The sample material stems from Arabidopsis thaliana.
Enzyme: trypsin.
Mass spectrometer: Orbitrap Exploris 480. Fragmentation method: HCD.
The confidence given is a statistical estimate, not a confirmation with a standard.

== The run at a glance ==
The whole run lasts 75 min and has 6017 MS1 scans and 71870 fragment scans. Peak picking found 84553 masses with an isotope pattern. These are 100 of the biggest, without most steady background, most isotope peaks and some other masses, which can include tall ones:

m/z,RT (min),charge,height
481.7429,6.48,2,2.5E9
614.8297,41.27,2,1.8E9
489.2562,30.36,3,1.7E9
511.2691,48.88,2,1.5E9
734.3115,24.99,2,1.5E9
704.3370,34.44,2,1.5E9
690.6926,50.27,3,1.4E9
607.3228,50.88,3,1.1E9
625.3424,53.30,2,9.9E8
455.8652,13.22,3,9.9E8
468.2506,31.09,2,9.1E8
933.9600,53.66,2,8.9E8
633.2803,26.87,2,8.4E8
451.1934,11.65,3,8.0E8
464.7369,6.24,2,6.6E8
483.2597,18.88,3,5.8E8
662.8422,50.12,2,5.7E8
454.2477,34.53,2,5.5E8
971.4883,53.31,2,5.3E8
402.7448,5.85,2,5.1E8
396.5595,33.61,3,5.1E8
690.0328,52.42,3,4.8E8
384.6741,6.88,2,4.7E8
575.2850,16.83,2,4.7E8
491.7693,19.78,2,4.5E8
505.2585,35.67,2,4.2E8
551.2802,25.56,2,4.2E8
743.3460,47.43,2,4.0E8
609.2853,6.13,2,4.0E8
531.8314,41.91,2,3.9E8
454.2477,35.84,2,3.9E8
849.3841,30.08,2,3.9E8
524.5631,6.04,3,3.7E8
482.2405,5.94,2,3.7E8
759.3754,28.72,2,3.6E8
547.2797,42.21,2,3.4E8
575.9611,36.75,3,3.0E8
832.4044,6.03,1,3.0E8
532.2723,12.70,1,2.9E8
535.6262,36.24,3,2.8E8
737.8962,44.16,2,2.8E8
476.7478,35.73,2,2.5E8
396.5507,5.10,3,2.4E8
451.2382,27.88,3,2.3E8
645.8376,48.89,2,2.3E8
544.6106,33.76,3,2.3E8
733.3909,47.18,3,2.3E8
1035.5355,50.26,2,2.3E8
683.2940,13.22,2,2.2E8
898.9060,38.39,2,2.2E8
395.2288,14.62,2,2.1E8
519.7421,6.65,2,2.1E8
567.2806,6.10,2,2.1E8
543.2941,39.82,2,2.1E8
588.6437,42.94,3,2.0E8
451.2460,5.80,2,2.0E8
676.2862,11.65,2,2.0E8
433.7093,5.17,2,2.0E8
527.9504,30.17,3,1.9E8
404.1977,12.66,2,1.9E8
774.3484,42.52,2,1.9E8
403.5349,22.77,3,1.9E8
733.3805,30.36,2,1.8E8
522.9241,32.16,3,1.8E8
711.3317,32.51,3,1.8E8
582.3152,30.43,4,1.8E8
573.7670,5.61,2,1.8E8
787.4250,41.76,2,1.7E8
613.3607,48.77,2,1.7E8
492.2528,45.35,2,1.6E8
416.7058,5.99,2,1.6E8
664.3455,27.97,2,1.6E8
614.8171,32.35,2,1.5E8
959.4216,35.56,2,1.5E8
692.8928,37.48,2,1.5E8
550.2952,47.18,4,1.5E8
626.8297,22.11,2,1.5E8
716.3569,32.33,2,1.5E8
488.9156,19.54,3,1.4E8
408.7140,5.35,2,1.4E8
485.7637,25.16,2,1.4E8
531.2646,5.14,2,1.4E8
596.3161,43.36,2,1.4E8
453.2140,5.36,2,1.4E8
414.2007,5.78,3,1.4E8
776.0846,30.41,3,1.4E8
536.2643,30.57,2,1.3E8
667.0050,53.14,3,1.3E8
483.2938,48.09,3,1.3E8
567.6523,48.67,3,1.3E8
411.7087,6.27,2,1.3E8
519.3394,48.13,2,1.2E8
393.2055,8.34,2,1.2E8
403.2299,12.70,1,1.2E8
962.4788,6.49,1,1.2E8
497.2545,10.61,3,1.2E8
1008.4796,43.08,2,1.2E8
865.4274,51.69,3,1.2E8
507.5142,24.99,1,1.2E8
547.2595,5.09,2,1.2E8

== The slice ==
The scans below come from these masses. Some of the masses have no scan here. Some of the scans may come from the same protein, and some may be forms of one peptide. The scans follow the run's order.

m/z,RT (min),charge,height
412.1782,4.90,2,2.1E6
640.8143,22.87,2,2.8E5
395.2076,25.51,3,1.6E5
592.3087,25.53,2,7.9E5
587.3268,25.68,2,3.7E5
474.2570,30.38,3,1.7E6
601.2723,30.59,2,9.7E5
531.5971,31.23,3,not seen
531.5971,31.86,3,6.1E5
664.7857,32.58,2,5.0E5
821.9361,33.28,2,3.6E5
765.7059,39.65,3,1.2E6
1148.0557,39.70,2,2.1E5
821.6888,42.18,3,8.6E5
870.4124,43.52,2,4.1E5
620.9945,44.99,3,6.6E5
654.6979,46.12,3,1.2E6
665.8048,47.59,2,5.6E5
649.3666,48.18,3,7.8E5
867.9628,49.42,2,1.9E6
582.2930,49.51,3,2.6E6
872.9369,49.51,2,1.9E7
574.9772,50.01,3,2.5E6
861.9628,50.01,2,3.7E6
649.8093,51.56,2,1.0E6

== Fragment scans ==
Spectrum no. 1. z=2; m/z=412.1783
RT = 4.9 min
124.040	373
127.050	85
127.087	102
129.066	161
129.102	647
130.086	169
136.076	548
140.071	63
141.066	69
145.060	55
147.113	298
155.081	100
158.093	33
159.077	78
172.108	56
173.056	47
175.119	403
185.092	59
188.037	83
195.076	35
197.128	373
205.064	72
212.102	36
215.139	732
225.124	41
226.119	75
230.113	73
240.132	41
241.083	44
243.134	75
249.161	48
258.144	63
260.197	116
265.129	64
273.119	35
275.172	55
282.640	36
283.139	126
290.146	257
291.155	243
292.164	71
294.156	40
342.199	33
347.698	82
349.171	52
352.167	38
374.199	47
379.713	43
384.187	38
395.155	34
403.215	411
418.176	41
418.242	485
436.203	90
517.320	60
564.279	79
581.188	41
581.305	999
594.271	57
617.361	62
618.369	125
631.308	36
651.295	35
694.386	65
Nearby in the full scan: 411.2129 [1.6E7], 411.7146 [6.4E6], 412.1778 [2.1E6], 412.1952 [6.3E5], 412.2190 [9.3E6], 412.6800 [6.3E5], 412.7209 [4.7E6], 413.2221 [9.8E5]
First choice: GDM[Oxidation]EDIK 90%
Assignments: 147.113 y1 | 260.197 y2 | 651.295 y5 | 173.056 b2 | 129.102 y1-H2O | 130.086 y1-NH3 | 145.060 a2

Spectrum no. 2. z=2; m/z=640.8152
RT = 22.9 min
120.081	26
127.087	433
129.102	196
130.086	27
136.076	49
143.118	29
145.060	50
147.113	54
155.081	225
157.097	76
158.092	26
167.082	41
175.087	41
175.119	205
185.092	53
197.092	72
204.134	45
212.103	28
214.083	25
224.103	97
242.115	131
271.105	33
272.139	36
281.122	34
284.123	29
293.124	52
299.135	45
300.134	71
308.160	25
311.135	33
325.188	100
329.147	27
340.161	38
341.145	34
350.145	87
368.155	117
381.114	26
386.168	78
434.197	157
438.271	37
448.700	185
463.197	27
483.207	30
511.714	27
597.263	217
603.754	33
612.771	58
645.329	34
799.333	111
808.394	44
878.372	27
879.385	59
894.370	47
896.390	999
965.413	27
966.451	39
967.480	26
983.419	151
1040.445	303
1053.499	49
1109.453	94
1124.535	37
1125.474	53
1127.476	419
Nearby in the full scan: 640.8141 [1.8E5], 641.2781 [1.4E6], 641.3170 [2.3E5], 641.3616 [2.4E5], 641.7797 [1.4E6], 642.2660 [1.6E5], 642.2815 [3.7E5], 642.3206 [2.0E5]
First choice: GVASSAYQVEGGR 65%; alternatively something else 35%
Assignments: 175.119 y1 | 645.329 y6 | 808.394 y7 | 966.451 y9 | 1053.499 y10 | 1124.535 y11 | 157.097 b2 | 158.092 y1-NH3 | 272.139 y3-NH3 | 129.102 a2 | 136.076 imm. Y

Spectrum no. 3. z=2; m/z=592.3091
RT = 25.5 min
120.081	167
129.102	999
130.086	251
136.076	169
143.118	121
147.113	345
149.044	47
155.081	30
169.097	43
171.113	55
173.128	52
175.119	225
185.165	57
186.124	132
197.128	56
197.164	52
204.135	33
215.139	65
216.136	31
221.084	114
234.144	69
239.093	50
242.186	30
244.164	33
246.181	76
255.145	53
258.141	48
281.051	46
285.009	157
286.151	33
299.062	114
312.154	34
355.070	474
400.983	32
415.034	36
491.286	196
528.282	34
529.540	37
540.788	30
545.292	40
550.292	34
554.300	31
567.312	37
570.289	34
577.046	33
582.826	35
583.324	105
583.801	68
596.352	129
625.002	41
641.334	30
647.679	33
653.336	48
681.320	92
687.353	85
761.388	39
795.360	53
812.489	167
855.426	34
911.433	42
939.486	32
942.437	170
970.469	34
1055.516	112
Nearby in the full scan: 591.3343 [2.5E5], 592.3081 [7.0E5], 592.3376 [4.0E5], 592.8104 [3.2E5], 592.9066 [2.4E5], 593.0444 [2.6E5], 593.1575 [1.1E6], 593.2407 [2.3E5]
First choice: KLFNSGNFEK 99%
Assignments: 147.113 y1 | 681.320 y6 | 795.360 y7 | 942.437 y8 | 1055.516 y9 | 242.186 b2 | 761.388 b7 | 129.102 y1-H2O | 130.086 y1-NH3 | 258.141 y2-H2O | 583.801 parent-NH3²⁺ | 120.081 imm. F

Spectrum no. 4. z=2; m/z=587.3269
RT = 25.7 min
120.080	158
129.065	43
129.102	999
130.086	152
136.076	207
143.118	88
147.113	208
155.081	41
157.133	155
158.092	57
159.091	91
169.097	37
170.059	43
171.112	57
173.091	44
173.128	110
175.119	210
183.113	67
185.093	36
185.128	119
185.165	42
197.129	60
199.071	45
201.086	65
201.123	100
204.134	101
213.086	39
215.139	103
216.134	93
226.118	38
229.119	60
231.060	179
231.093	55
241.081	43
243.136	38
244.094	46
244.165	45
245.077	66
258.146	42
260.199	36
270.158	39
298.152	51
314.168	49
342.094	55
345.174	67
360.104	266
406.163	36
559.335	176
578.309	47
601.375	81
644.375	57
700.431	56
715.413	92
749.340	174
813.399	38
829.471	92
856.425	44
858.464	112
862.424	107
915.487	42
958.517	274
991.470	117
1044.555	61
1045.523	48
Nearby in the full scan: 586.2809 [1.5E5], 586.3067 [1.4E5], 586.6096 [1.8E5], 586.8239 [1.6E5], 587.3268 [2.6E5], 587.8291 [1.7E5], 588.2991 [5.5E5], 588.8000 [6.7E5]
First choice: SKEEVIEIAR 90%
Assignments: 175.119 y1 | 601.375 y5 | 700.431 y6 | 829.471 y7 | 958.517 y8 | 216.134 b2 | 345.174 b3 | 158.092 y1-NH3
Likely interfering peptide: AIELGSEETAR (2+), giving 185.128 b2 | 314.168 b3 | 749.340 y7 | 862.424 y8 | 991.470 y9

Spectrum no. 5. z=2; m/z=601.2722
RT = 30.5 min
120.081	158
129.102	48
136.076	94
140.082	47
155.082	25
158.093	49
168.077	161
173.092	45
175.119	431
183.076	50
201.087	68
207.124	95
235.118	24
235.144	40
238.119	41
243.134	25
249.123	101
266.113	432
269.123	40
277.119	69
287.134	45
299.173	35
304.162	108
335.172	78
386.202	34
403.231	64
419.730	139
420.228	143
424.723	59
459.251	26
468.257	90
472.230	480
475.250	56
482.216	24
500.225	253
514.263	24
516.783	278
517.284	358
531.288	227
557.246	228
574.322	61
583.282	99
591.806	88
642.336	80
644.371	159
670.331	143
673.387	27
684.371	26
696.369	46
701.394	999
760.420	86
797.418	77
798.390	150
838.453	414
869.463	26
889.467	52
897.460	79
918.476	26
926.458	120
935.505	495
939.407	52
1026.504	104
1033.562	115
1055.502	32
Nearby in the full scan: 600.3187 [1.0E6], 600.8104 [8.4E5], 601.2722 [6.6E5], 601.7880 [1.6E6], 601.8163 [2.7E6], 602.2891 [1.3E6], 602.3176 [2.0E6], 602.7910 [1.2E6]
First choice: VYYELDDER 90%
Assignments: 175.119 y1 | 304.162 y2 | 939.407 y7 | 158.093 y1-NH3 | 287.134 y2-NH3 | 235.144 a2 | 136.076 imm. Y
Likely interfering peptide: FEETLYGTSR (2+), giving 277.119 b2 | 583.282 y5 | 696.369 y6 | 797.418 y7 | 926.458 y8 | 1055.502 y9

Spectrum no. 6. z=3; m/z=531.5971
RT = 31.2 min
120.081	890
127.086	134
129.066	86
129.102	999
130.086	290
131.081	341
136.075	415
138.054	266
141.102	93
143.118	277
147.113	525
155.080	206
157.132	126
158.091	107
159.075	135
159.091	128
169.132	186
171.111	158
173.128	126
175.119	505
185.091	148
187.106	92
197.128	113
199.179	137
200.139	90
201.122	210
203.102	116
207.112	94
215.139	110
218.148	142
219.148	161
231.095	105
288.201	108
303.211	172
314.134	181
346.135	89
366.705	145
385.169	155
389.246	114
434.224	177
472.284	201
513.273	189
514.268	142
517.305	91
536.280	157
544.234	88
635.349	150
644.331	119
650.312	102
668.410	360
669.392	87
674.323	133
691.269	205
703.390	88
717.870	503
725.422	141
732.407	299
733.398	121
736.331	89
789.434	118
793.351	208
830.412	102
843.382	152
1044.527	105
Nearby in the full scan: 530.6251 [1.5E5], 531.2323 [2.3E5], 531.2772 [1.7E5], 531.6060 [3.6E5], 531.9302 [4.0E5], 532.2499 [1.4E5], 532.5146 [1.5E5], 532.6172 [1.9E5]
First choice: DDQKGM[Oxidation]IGPVM[Oxidation]ITR 99%
Assignments: 175.119 y1 | 389.246 y3 | 536.280 y4 | 635.349 y5 | 732.407 y6 | 366.705 y6²⁺ | 789.434 y7 | 544.234 b5 | 691.269 b6 | 346.135 b6²⁺ | 158.091 y1-NH3 | 472.284 y4-CH4SO | 668.410 y6-CH4SO | 725.422 y7-CH4SO | 843.382 b8-H2O | 650.312 b12-H2O²⁺

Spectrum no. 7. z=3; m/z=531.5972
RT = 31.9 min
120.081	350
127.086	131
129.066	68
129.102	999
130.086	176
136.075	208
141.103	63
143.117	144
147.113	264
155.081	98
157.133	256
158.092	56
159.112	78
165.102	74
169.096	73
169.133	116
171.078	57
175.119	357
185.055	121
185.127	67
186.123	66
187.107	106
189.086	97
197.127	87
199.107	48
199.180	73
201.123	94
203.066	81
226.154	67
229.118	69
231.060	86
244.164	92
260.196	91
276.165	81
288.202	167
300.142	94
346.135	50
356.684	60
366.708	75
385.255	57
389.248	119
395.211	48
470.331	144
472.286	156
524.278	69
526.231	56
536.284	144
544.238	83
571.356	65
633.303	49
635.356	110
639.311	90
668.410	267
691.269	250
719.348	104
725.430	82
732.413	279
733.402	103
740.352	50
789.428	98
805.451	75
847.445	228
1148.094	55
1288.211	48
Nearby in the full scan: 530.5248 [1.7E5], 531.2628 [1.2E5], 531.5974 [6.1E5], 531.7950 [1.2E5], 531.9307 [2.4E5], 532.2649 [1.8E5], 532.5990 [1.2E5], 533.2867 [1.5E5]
Same precursor as scan 6. The peaks in common include that scan's b6²⁺, y1, y3, y4, y5, y6, y6²⁺ and y7.
First choice: DDQKGM[Oxidation]IGPVM[Oxidation]ITR 99%
Assignments: 175.119 y1 | 276.165 y2 | 389.248 y3 | 536.284 y4 | 635.356 y5 | 732.413 y6 | 366.708 y6²⁺ | 789.428 y7 | 395.211 y7²⁺ | 231.060 b2 | 544.238 b5 | 691.269 b6 | 346.135 b6²⁺ | 158.092 y1-NH3 | 186.123 y3-H2O²⁺ | 472.286 y4-CH4SO | 571.356 y5-CH4SO | 668.410 y6-CH4SO | 725.430 y7-CH4SO | 526.231 b5-H2O | 740.352 b7-CH4SO | 203.066 a2

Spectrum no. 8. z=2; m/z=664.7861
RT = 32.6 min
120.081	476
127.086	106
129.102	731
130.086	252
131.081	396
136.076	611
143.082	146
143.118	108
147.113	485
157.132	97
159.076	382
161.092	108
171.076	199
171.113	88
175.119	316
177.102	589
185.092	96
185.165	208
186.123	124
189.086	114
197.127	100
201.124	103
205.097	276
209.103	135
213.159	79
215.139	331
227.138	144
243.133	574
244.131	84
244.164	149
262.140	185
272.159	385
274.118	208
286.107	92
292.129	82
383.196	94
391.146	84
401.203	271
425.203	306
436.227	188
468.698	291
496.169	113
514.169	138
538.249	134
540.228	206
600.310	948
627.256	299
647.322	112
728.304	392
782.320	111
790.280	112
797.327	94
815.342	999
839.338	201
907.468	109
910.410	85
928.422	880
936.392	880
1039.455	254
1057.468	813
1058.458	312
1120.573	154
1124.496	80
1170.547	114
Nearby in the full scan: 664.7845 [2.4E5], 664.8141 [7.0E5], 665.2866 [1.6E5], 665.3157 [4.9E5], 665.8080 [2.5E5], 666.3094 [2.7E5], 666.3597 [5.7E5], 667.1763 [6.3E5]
First choice: GFSTPGDEDFEK 99%
Assignments: 147.113 y1 | 538.249 y4 | 782.320 y6 | 839.338 y7 | 936.392 y8 | 468.698 y8²⁺ | 205.097 b2 | 292.129 b3 | 129.102 y1-H2O | 130.086 y1-NH3 | 274.118 b3-H2O | 177.102 a2 | 120.081 imm. F

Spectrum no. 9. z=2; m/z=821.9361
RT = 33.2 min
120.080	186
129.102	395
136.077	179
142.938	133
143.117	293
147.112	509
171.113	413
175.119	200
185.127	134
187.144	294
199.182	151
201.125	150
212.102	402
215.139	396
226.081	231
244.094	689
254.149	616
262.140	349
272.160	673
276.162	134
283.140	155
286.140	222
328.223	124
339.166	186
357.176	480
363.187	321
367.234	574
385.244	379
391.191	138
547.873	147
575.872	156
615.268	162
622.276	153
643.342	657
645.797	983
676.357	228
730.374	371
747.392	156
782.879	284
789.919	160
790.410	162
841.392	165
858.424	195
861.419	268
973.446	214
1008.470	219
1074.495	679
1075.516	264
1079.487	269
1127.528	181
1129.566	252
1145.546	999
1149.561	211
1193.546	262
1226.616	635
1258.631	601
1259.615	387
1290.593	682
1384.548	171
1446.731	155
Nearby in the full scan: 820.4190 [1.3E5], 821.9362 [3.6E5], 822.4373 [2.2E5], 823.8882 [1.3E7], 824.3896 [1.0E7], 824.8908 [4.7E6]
First choice: AVTIIATDQSPSGPSAK 99%
Assignments: 147.112 y1 | 643.342 y7 | 730.374 y8 | 858.424 y9 | 973.446 y10 | 1074.495 y11 | 1145.546 y12 | 1258.631 y13 | 171.113 b2 | 272.160 b3 | 385.244 b4 | 129.102 y1-H2O | 201.125 y2-NH3 | 357.176 y8-NH3²⁺ | 841.392 y9-NH3 | 1127.528 y12-H2O | 254.149 b3-H2O | 367.234 b4-H2O | 143.117 a2 | 185.127 internal-IA | 187.144 internal-TI-CO | 215.139 internal-TI | 244.094 internal-DQ | 328.223 internal-TII | 339.166 internal-PSGP

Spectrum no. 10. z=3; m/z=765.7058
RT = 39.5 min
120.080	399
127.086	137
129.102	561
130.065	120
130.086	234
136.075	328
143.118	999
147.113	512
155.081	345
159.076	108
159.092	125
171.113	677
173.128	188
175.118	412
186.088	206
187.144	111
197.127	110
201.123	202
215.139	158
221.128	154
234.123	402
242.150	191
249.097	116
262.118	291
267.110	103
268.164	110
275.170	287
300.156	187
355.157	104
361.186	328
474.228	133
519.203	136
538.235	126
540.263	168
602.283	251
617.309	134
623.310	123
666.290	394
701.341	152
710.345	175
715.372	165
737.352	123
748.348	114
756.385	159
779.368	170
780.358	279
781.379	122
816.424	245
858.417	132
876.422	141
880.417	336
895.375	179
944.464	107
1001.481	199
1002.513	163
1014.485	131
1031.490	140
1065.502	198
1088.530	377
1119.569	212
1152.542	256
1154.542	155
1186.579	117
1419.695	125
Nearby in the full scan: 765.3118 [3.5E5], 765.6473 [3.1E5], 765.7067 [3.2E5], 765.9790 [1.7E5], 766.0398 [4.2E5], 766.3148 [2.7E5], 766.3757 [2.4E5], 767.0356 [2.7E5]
First choice: NFVGQAATSPGISGQTIQESM[Oxidation]R 99%
Assignments: 175.118 y1 | 538.235 y4 | 666.290 y5 | 779.368 y6 | 880.417 y7 | 1065.502 y9 | 1152.542 y10 | 1419.695 y13 | 710.345 y13²⁺ | 262.118 b2 | 361.186 b3 | 617.309 b6 | 876.422 b9 | 474.228 y4-CH4SO | 715.372 y6-CH4SO | 816.424 y7-CH4SO | 1088.530 y10-CH4SO | 701.341 y13-H2O²⁺ | 858.417 b9-H2O | 234.123 a2 | 268.164 internal-PGI | 120.080 imm. F

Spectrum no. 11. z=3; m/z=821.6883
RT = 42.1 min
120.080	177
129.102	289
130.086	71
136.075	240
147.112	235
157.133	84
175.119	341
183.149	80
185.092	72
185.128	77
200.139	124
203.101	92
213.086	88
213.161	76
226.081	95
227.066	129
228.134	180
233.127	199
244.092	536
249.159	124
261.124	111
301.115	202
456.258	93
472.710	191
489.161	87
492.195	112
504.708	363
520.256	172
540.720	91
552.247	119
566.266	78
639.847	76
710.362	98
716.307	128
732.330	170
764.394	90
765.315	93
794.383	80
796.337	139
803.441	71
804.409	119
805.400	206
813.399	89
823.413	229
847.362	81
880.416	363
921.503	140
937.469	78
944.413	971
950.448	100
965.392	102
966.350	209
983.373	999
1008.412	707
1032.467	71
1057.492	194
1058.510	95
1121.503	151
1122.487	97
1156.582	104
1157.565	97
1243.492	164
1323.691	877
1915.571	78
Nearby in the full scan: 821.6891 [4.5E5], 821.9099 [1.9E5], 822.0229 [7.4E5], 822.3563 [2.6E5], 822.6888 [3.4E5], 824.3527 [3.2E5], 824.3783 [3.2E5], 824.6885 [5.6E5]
First choice: YLQM[Oxidation]SDDNPYVIPDM[Dioxidation]EPTMR 25%; alternatively YLQM[Oxidation]SDDNPYVIPDMEPTM[Dioxidation]R 15%; alternatively something else 60%
Same sequence; the site is what is uncertain.
Assignments (first sequence): 175.119 y1 | 796.337 y6 | 1008.412 y8 | 504.708 y8²⁺ | 1121.503 y9 | 552.247 b4 | 983.373 b8 | 1243.492 b10 | 732.330 y12-NH3²⁺ | 966.350 b8-NH3 | 249.159 a2 | 136.075 imm. Y

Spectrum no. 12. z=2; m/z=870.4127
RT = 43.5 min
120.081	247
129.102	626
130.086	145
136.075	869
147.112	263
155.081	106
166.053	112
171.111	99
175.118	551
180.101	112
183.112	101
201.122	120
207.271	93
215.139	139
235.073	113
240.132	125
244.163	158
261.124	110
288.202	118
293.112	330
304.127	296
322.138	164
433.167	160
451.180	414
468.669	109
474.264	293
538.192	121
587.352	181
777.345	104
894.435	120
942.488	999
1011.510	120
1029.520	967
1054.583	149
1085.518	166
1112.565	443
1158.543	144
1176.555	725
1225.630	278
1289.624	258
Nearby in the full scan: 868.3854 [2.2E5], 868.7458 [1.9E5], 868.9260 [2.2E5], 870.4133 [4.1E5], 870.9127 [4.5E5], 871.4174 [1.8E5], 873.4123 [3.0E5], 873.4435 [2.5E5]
First choice: GTYEIM[Oxidation]SPEEIGLER 99%
Assignments: 175.118 y1 | 474.264 y4 | 587.352 y5 | 942.488 y8 | 1029.520 y9 | 1176.555 y10 | 1289.624 y11 | 322.138 b3 | 451.180 b4 | 1011.510 y9-H2O | 1158.543 y10-H2O | 1225.630 y11-CH4SO | 304.127 b3-H2O | 433.167 b4-H2O | 171.111 internal-IG | 235.073 internal-M[Oxidation]S | 261.124 internal-IM[Oxidation] | 293.112 internal-YE | 136.075 imm. Y

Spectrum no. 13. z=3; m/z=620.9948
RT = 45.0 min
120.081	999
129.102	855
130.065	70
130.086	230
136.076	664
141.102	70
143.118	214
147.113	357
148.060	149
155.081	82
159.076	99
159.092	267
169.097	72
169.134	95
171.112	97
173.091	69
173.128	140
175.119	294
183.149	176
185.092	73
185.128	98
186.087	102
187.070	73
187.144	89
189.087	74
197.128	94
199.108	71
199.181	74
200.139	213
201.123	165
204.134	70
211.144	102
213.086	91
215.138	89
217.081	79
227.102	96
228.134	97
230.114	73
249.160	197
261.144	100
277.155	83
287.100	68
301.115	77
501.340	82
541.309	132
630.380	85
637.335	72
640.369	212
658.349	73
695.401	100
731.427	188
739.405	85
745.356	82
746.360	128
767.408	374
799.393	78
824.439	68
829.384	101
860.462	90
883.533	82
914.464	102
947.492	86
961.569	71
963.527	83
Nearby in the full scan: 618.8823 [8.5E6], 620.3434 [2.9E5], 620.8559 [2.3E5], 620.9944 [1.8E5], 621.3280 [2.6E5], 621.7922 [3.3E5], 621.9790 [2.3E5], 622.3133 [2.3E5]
First choice: VGDRLPEFSETEAALVK 99%
Assignments: 147.113 y1 | 501.340 y5 | 630.380 y6 | 731.427 y7 | 860.462 y8 | 947.492 y9 | 541.309 b5 | 767.408 b7 | 914.464 b8 | 130.086 y1-NH3 | 799.393 b15-H2O²⁺ | 129.102 a2 | 739.405 a7 | 120.081 imm. F

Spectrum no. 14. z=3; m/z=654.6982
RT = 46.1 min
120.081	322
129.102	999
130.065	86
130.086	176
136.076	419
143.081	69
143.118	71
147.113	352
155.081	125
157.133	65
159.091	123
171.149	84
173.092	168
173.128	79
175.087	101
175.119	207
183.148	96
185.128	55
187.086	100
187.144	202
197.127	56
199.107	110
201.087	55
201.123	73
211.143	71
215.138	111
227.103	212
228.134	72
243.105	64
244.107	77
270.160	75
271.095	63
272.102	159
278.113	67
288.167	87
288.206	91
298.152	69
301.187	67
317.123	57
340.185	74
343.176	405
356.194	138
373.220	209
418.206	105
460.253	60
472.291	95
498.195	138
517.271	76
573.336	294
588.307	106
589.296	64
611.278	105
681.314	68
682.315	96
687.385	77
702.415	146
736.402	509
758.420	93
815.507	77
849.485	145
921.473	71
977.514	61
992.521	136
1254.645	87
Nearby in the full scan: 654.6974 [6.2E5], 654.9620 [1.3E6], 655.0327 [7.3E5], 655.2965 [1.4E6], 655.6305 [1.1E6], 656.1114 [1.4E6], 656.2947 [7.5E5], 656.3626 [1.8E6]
First choice: VKNW[Oxidation]ITINQLYTVPTR 35%; alternatively something else 65%
Assignments: 175.119 y1 | 373.220 y3 | 472.291 y4 | 573.336 y5 | 736.402 y6 | 849.485 y7 | 758.420 b6 | 356.194 y3-NH3 | 228.134 y4-NH3²⁺ | 211.143 b2-NH3 | 136.076 imm. Y | 159.091 imm. W

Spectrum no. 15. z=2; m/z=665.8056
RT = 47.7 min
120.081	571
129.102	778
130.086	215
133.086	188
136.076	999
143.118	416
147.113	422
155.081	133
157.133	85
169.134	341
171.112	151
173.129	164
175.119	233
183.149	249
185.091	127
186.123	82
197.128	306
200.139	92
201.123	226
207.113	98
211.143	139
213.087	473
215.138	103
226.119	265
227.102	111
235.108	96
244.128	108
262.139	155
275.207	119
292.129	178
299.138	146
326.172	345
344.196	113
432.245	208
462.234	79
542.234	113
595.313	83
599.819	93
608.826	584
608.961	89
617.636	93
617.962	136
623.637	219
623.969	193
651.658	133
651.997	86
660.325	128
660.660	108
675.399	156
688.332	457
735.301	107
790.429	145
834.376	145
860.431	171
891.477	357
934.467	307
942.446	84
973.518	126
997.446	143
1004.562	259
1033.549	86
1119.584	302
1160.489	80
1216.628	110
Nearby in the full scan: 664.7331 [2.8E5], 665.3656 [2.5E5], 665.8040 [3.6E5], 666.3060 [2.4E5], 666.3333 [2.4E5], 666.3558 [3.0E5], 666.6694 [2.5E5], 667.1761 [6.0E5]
First choice: GIYYVM[Dioxidation]DYFK 60%; alternatively something else 40%
Assignments: 147.113 y1 | 735.301 y5 | 834.376 y6 | 997.446 y7 | 1160.489 y8 | 171.112 b2 | 129.102 y1-H2O | 130.086 y1-NH3 | 143.118 a2 | 120.081 imm. F | 136.076 imm. Y

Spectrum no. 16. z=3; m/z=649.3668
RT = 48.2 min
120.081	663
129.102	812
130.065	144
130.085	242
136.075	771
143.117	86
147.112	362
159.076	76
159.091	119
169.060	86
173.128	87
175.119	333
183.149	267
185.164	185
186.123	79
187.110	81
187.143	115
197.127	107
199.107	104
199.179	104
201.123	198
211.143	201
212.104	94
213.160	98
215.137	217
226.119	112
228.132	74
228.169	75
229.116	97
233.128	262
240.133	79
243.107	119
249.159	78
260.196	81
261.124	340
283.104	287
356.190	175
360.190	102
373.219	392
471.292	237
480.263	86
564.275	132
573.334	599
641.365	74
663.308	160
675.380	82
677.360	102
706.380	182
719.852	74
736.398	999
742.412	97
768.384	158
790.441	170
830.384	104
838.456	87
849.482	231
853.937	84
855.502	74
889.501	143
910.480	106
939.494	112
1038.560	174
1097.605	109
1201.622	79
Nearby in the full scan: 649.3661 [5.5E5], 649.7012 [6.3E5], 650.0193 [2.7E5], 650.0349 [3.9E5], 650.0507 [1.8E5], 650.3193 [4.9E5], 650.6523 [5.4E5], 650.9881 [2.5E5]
First choice: VKNWITINQLYTVPTR 99%
Assignments: 175.119 y1 | 373.219 y3 | 187.110 y3²⁺ | 573.334 y5 | 736.398 y6 | 849.482 y7 | 228.169 b2 | 641.365 b5 | 742.412 b6 | 855.502 b7 | 1097.605 b9 | 356.190 y3-NH3 | 228.132 y4-NH3²⁺ | 360.190 y6-NH3²⁺ | 480.263 y8-H2O²⁺ | 211.143 b2-NH3 | 136.075 imm. Y | 159.091 imm. W

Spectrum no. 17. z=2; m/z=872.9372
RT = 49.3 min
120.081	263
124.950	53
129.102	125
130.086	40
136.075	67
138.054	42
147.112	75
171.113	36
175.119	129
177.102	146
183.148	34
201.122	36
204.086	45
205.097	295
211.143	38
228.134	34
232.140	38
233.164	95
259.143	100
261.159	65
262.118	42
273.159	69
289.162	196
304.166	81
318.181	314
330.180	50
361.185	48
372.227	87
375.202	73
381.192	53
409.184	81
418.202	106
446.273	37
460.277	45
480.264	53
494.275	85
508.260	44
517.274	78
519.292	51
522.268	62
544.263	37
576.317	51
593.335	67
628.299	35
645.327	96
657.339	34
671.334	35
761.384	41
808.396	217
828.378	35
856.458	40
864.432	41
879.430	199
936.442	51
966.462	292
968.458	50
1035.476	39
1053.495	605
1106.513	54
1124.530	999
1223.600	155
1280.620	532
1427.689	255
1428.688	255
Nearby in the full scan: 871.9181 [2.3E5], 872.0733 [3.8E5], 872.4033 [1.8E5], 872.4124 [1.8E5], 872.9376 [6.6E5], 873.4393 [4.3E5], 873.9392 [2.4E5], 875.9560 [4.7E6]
First choice: GFIFGVASSAYQVEGGR 99%
Assignments: 175.119 y1 | 232.140 y2 | 289.162 y3 | 418.202 y4 | 517.274 y5 | 645.327 y6 | 808.396 y7 | 879.430 y8 | 966.462 y9 | 1053.495 y10 | 1124.530 y11 | 1223.600 y12 | 1280.620 y13 | 1427.689 y14 | 205.097 b2 | 318.181 b3 | 522.268 b5 | 628.299 y6-NH3 | 1035.476 y10-H2O | 1106.513 y11-H2O | 177.102 a2 | 494.275 a5 | 171.113 internal-VA | 228.134 internal-QV | 233.164 internal-FI-CO | 261.159 internal-FI | 304.166 internal-FGV | 375.202 internal-FGVA | 120.081 imm. F | 136.075 imm. Y | 1428.688 y14 13C

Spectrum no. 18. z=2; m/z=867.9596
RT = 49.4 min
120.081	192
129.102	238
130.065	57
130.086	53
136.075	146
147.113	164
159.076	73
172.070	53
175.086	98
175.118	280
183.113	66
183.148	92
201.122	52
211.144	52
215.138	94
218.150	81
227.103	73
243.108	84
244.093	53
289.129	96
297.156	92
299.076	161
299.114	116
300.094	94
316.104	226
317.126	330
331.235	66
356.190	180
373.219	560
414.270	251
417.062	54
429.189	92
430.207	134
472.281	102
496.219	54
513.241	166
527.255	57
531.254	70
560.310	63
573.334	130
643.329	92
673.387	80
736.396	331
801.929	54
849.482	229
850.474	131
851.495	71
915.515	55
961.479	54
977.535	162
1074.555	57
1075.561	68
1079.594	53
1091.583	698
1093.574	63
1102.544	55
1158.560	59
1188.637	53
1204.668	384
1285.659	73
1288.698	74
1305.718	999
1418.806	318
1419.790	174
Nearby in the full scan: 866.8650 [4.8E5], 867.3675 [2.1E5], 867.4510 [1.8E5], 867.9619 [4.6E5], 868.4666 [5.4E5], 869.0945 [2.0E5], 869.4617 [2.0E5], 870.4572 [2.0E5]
Relative to scan 16, the neutral mass is about 211.17 Da lighter. The peaks in common include scan 16's y1, y3, y5, y6 and y7.
First choice: NW[Oxidation]ITINQLYTVPTR 75%; alternatively something else 25%
Assignments: 175.118 y1 | 373.219 y3 | 472.281 y4 | 573.334 y5 | 736.396 y6 | 849.482 y7 | 977.535 y8 | 1091.583 y9 | 1204.668 y10 | 1305.718 y11 | 1418.806 y12 | 317.126 b2 | 430.207 b3 | 531.254 b4 | 356.190 y3-NH3 | 1074.555 y9-NH3 | 1288.698 y11-NH3 | 801.929 y13-H2O²⁺ | 299.114 b2-H2O | 300.094 b2-NH3 | 513.241 b4-H2O | 289.129 a2 | 183.113 internal-TV-H2O | 201.122 internal-TV | 215.138 internal-IT | 243.108 internal-NQ | 136.075 imm. Y | 1075.561 y9-NH3 13C

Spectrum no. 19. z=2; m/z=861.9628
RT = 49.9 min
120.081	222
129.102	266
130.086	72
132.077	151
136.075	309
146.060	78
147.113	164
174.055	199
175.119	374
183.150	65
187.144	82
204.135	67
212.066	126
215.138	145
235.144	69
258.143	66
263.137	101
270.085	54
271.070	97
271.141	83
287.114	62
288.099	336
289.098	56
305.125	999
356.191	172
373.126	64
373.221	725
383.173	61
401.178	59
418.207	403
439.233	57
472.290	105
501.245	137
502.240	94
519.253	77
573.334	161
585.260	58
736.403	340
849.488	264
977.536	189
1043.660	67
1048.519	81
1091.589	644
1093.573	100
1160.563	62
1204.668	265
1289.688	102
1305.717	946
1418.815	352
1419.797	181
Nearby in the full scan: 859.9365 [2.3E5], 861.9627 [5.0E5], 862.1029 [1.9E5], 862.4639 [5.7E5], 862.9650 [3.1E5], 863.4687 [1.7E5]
Compared with scan 16, the neutral mass is about 223.17 Da lighter. Recurring here: scan 16's y1, y3, y5, y6 and y7. Moved by the same mass: that scan's b5 to 418.207 (b3 here), b6 to 519.253 (b4 here).
First choice: NW[Trp->Kynurenin]ITINQLYTVPTR 90%
Assignments: 175.119 y1 | 373.221 y3 | 472.290 y4 | 573.334 y5 | 736.403 y6 | 849.488 y7 | 977.536 y8 | 1091.589 y9 | 1204.668 y10 | 1305.717 y11 | 1418.815 y12 | 305.125 b2 | 418.207 b3 | 519.253 b4 | 356.191 y3-NH3 | 287.114 b2-H2O | 288.099 b2-NH3 | 401.178 b3-NH3 | 501.245 b4-H2O | 187.144 internal-IT-CO | 215.138 internal-IT | 136.075 imm. Y

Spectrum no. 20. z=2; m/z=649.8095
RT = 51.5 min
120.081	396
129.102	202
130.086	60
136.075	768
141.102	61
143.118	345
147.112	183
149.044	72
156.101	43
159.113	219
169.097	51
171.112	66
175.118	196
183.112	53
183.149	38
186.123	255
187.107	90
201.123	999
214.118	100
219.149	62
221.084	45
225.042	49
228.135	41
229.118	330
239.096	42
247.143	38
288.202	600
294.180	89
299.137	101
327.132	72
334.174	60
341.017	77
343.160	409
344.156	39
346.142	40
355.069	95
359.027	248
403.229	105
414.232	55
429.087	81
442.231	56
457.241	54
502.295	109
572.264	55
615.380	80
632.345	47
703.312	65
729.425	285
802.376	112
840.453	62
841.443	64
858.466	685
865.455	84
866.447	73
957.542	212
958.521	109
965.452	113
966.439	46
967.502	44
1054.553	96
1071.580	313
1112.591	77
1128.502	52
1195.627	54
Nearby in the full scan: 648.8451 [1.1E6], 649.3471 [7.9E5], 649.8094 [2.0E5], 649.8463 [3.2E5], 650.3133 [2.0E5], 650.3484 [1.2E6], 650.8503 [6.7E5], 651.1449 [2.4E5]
First choice: GIYYVMDYFK 99%
Assignments: 147.112 y1 | 294.180 y2 | 457.241 y3 | 572.264 y4 | 703.312 y5 | 802.376 y6 | 1128.502 y8 | 171.112 b2 | 334.174 b3 | 129.102 y1-H2O | 130.086 y1-NH3 | 143.118 a2 | 346.142 internal-VMD | 120.081 imm. F | 136.075 imm. Y
Likely interfering peptide: DINVENLVDLR (2+), giving 175.118 y1 | 229.118 b2 | 288.202 y2 | 343.160 b3 | 403.229 y3 | 502.295 y4 | 615.380 y5 | 729.425 y6 | 858.466 y7 | 1071.580 y9

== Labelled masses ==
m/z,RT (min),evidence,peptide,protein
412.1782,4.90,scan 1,GDM[Oxidation]EDIK,"2-oxoglutarate dehydrogenase, mitochondrial (F4IWV2)"
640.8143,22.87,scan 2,GVASSAYQVEGGR (uncertain),"TGG1, if the peptide is right"
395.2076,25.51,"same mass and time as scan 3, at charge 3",KLFNSGNFEK,TGG1
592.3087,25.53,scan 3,KLFNSGNFEK,TGG1
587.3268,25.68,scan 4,SKEEVIEIAR,IPMS2
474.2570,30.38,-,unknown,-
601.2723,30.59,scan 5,VYYELDDER,"2-oxoglutarate dehydrogenase, mitochondrial (F4IWV2)"
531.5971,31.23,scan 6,DDQKGM[Oxidation]IGPVM[Oxidation]ITR,TGG1
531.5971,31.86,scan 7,DDQKGM[Oxidation]IGPVM[Oxidation]ITR,TGG1
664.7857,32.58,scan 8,GFSTPGDEDFEK,TGG1
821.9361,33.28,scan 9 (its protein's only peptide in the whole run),AVTIIATDQSPSGPSAK,EXPB1 (rests on one peptide)
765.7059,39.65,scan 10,NFVGQAATSPGISGQTIQESM[Oxidation]R,"2-oxoglutarate dehydrogenase, mitochondrial (F4IWV2)"
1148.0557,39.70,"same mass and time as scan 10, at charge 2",NFVGQAATSPGISGQTIQESM[Oxidation]R,"2-oxoglutarate dehydrogenase, mitochondrial (F4IWV2)"
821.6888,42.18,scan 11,YLQM[Oxidation]SDDNPYVIPDM[Dioxidation]EPTMR (only a guess),"2-oxoglutarate dehydrogenase, mitochondrial (F4IWV2), if the peptide is right"
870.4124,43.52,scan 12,GTYEIM[Oxidation]SPEEIGLER,IPMS2
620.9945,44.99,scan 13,VGDRLPEFSETEAALVK,TGG1
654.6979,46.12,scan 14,VKNW[Oxidation]ITINQLYTVPTR (only a guess),"TGG1, if the peptide is right"
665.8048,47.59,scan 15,GIYYVM[Dioxidation]DYFK (uncertain),"TGG1, if the peptide is right"
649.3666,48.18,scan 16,VKNWITINQLYTVPTR,TGG1
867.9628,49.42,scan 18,NW[Oxidation]ITINQLYTVPTR (uncertain),"TGG1, if the peptide is right"
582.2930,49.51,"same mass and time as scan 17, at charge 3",GFIFGVASSAYQVEGGR,TGG1
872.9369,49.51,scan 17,GFIFGVASSAYQVEGGR,TGG1
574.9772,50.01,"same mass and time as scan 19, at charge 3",NW[Trp->Kynurenin]ITINQLYTVPTR,TGG1
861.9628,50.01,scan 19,NW[Trp->Kynurenin]ITINQLYTVPTR,TGG1
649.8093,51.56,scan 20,GIYYVMDYFK,TGG1

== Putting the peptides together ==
- Scans 1, 5 and 10: 3 peptides of 2-oxoglutarate dehydrogenase, mitochondrial (At3g55410, F4IWV2). These scans cover residues 99-120, 901-909 and 975-981 of its 1017 residues. Scan 11 may belong here too.
- Scans 3, 6, 7, 8, 13, 16, 17, 19 and 20: 8 peptides of Myrosinase 1 (TGG1, P37702). These scans cover residues 36-62, 197-212, 265-278, 321-337, 399-408 and 422-433 of its 541 residues. Scans 2, 14, 15 and 18 may belong here too.
- Scans 4 and 12: 2 peptides of 2-isopropylmalate synthase 2, chloroplastic (IPMS2, Q9C550). These scans cover residues 204-213 and 402-416 of its 631 residues.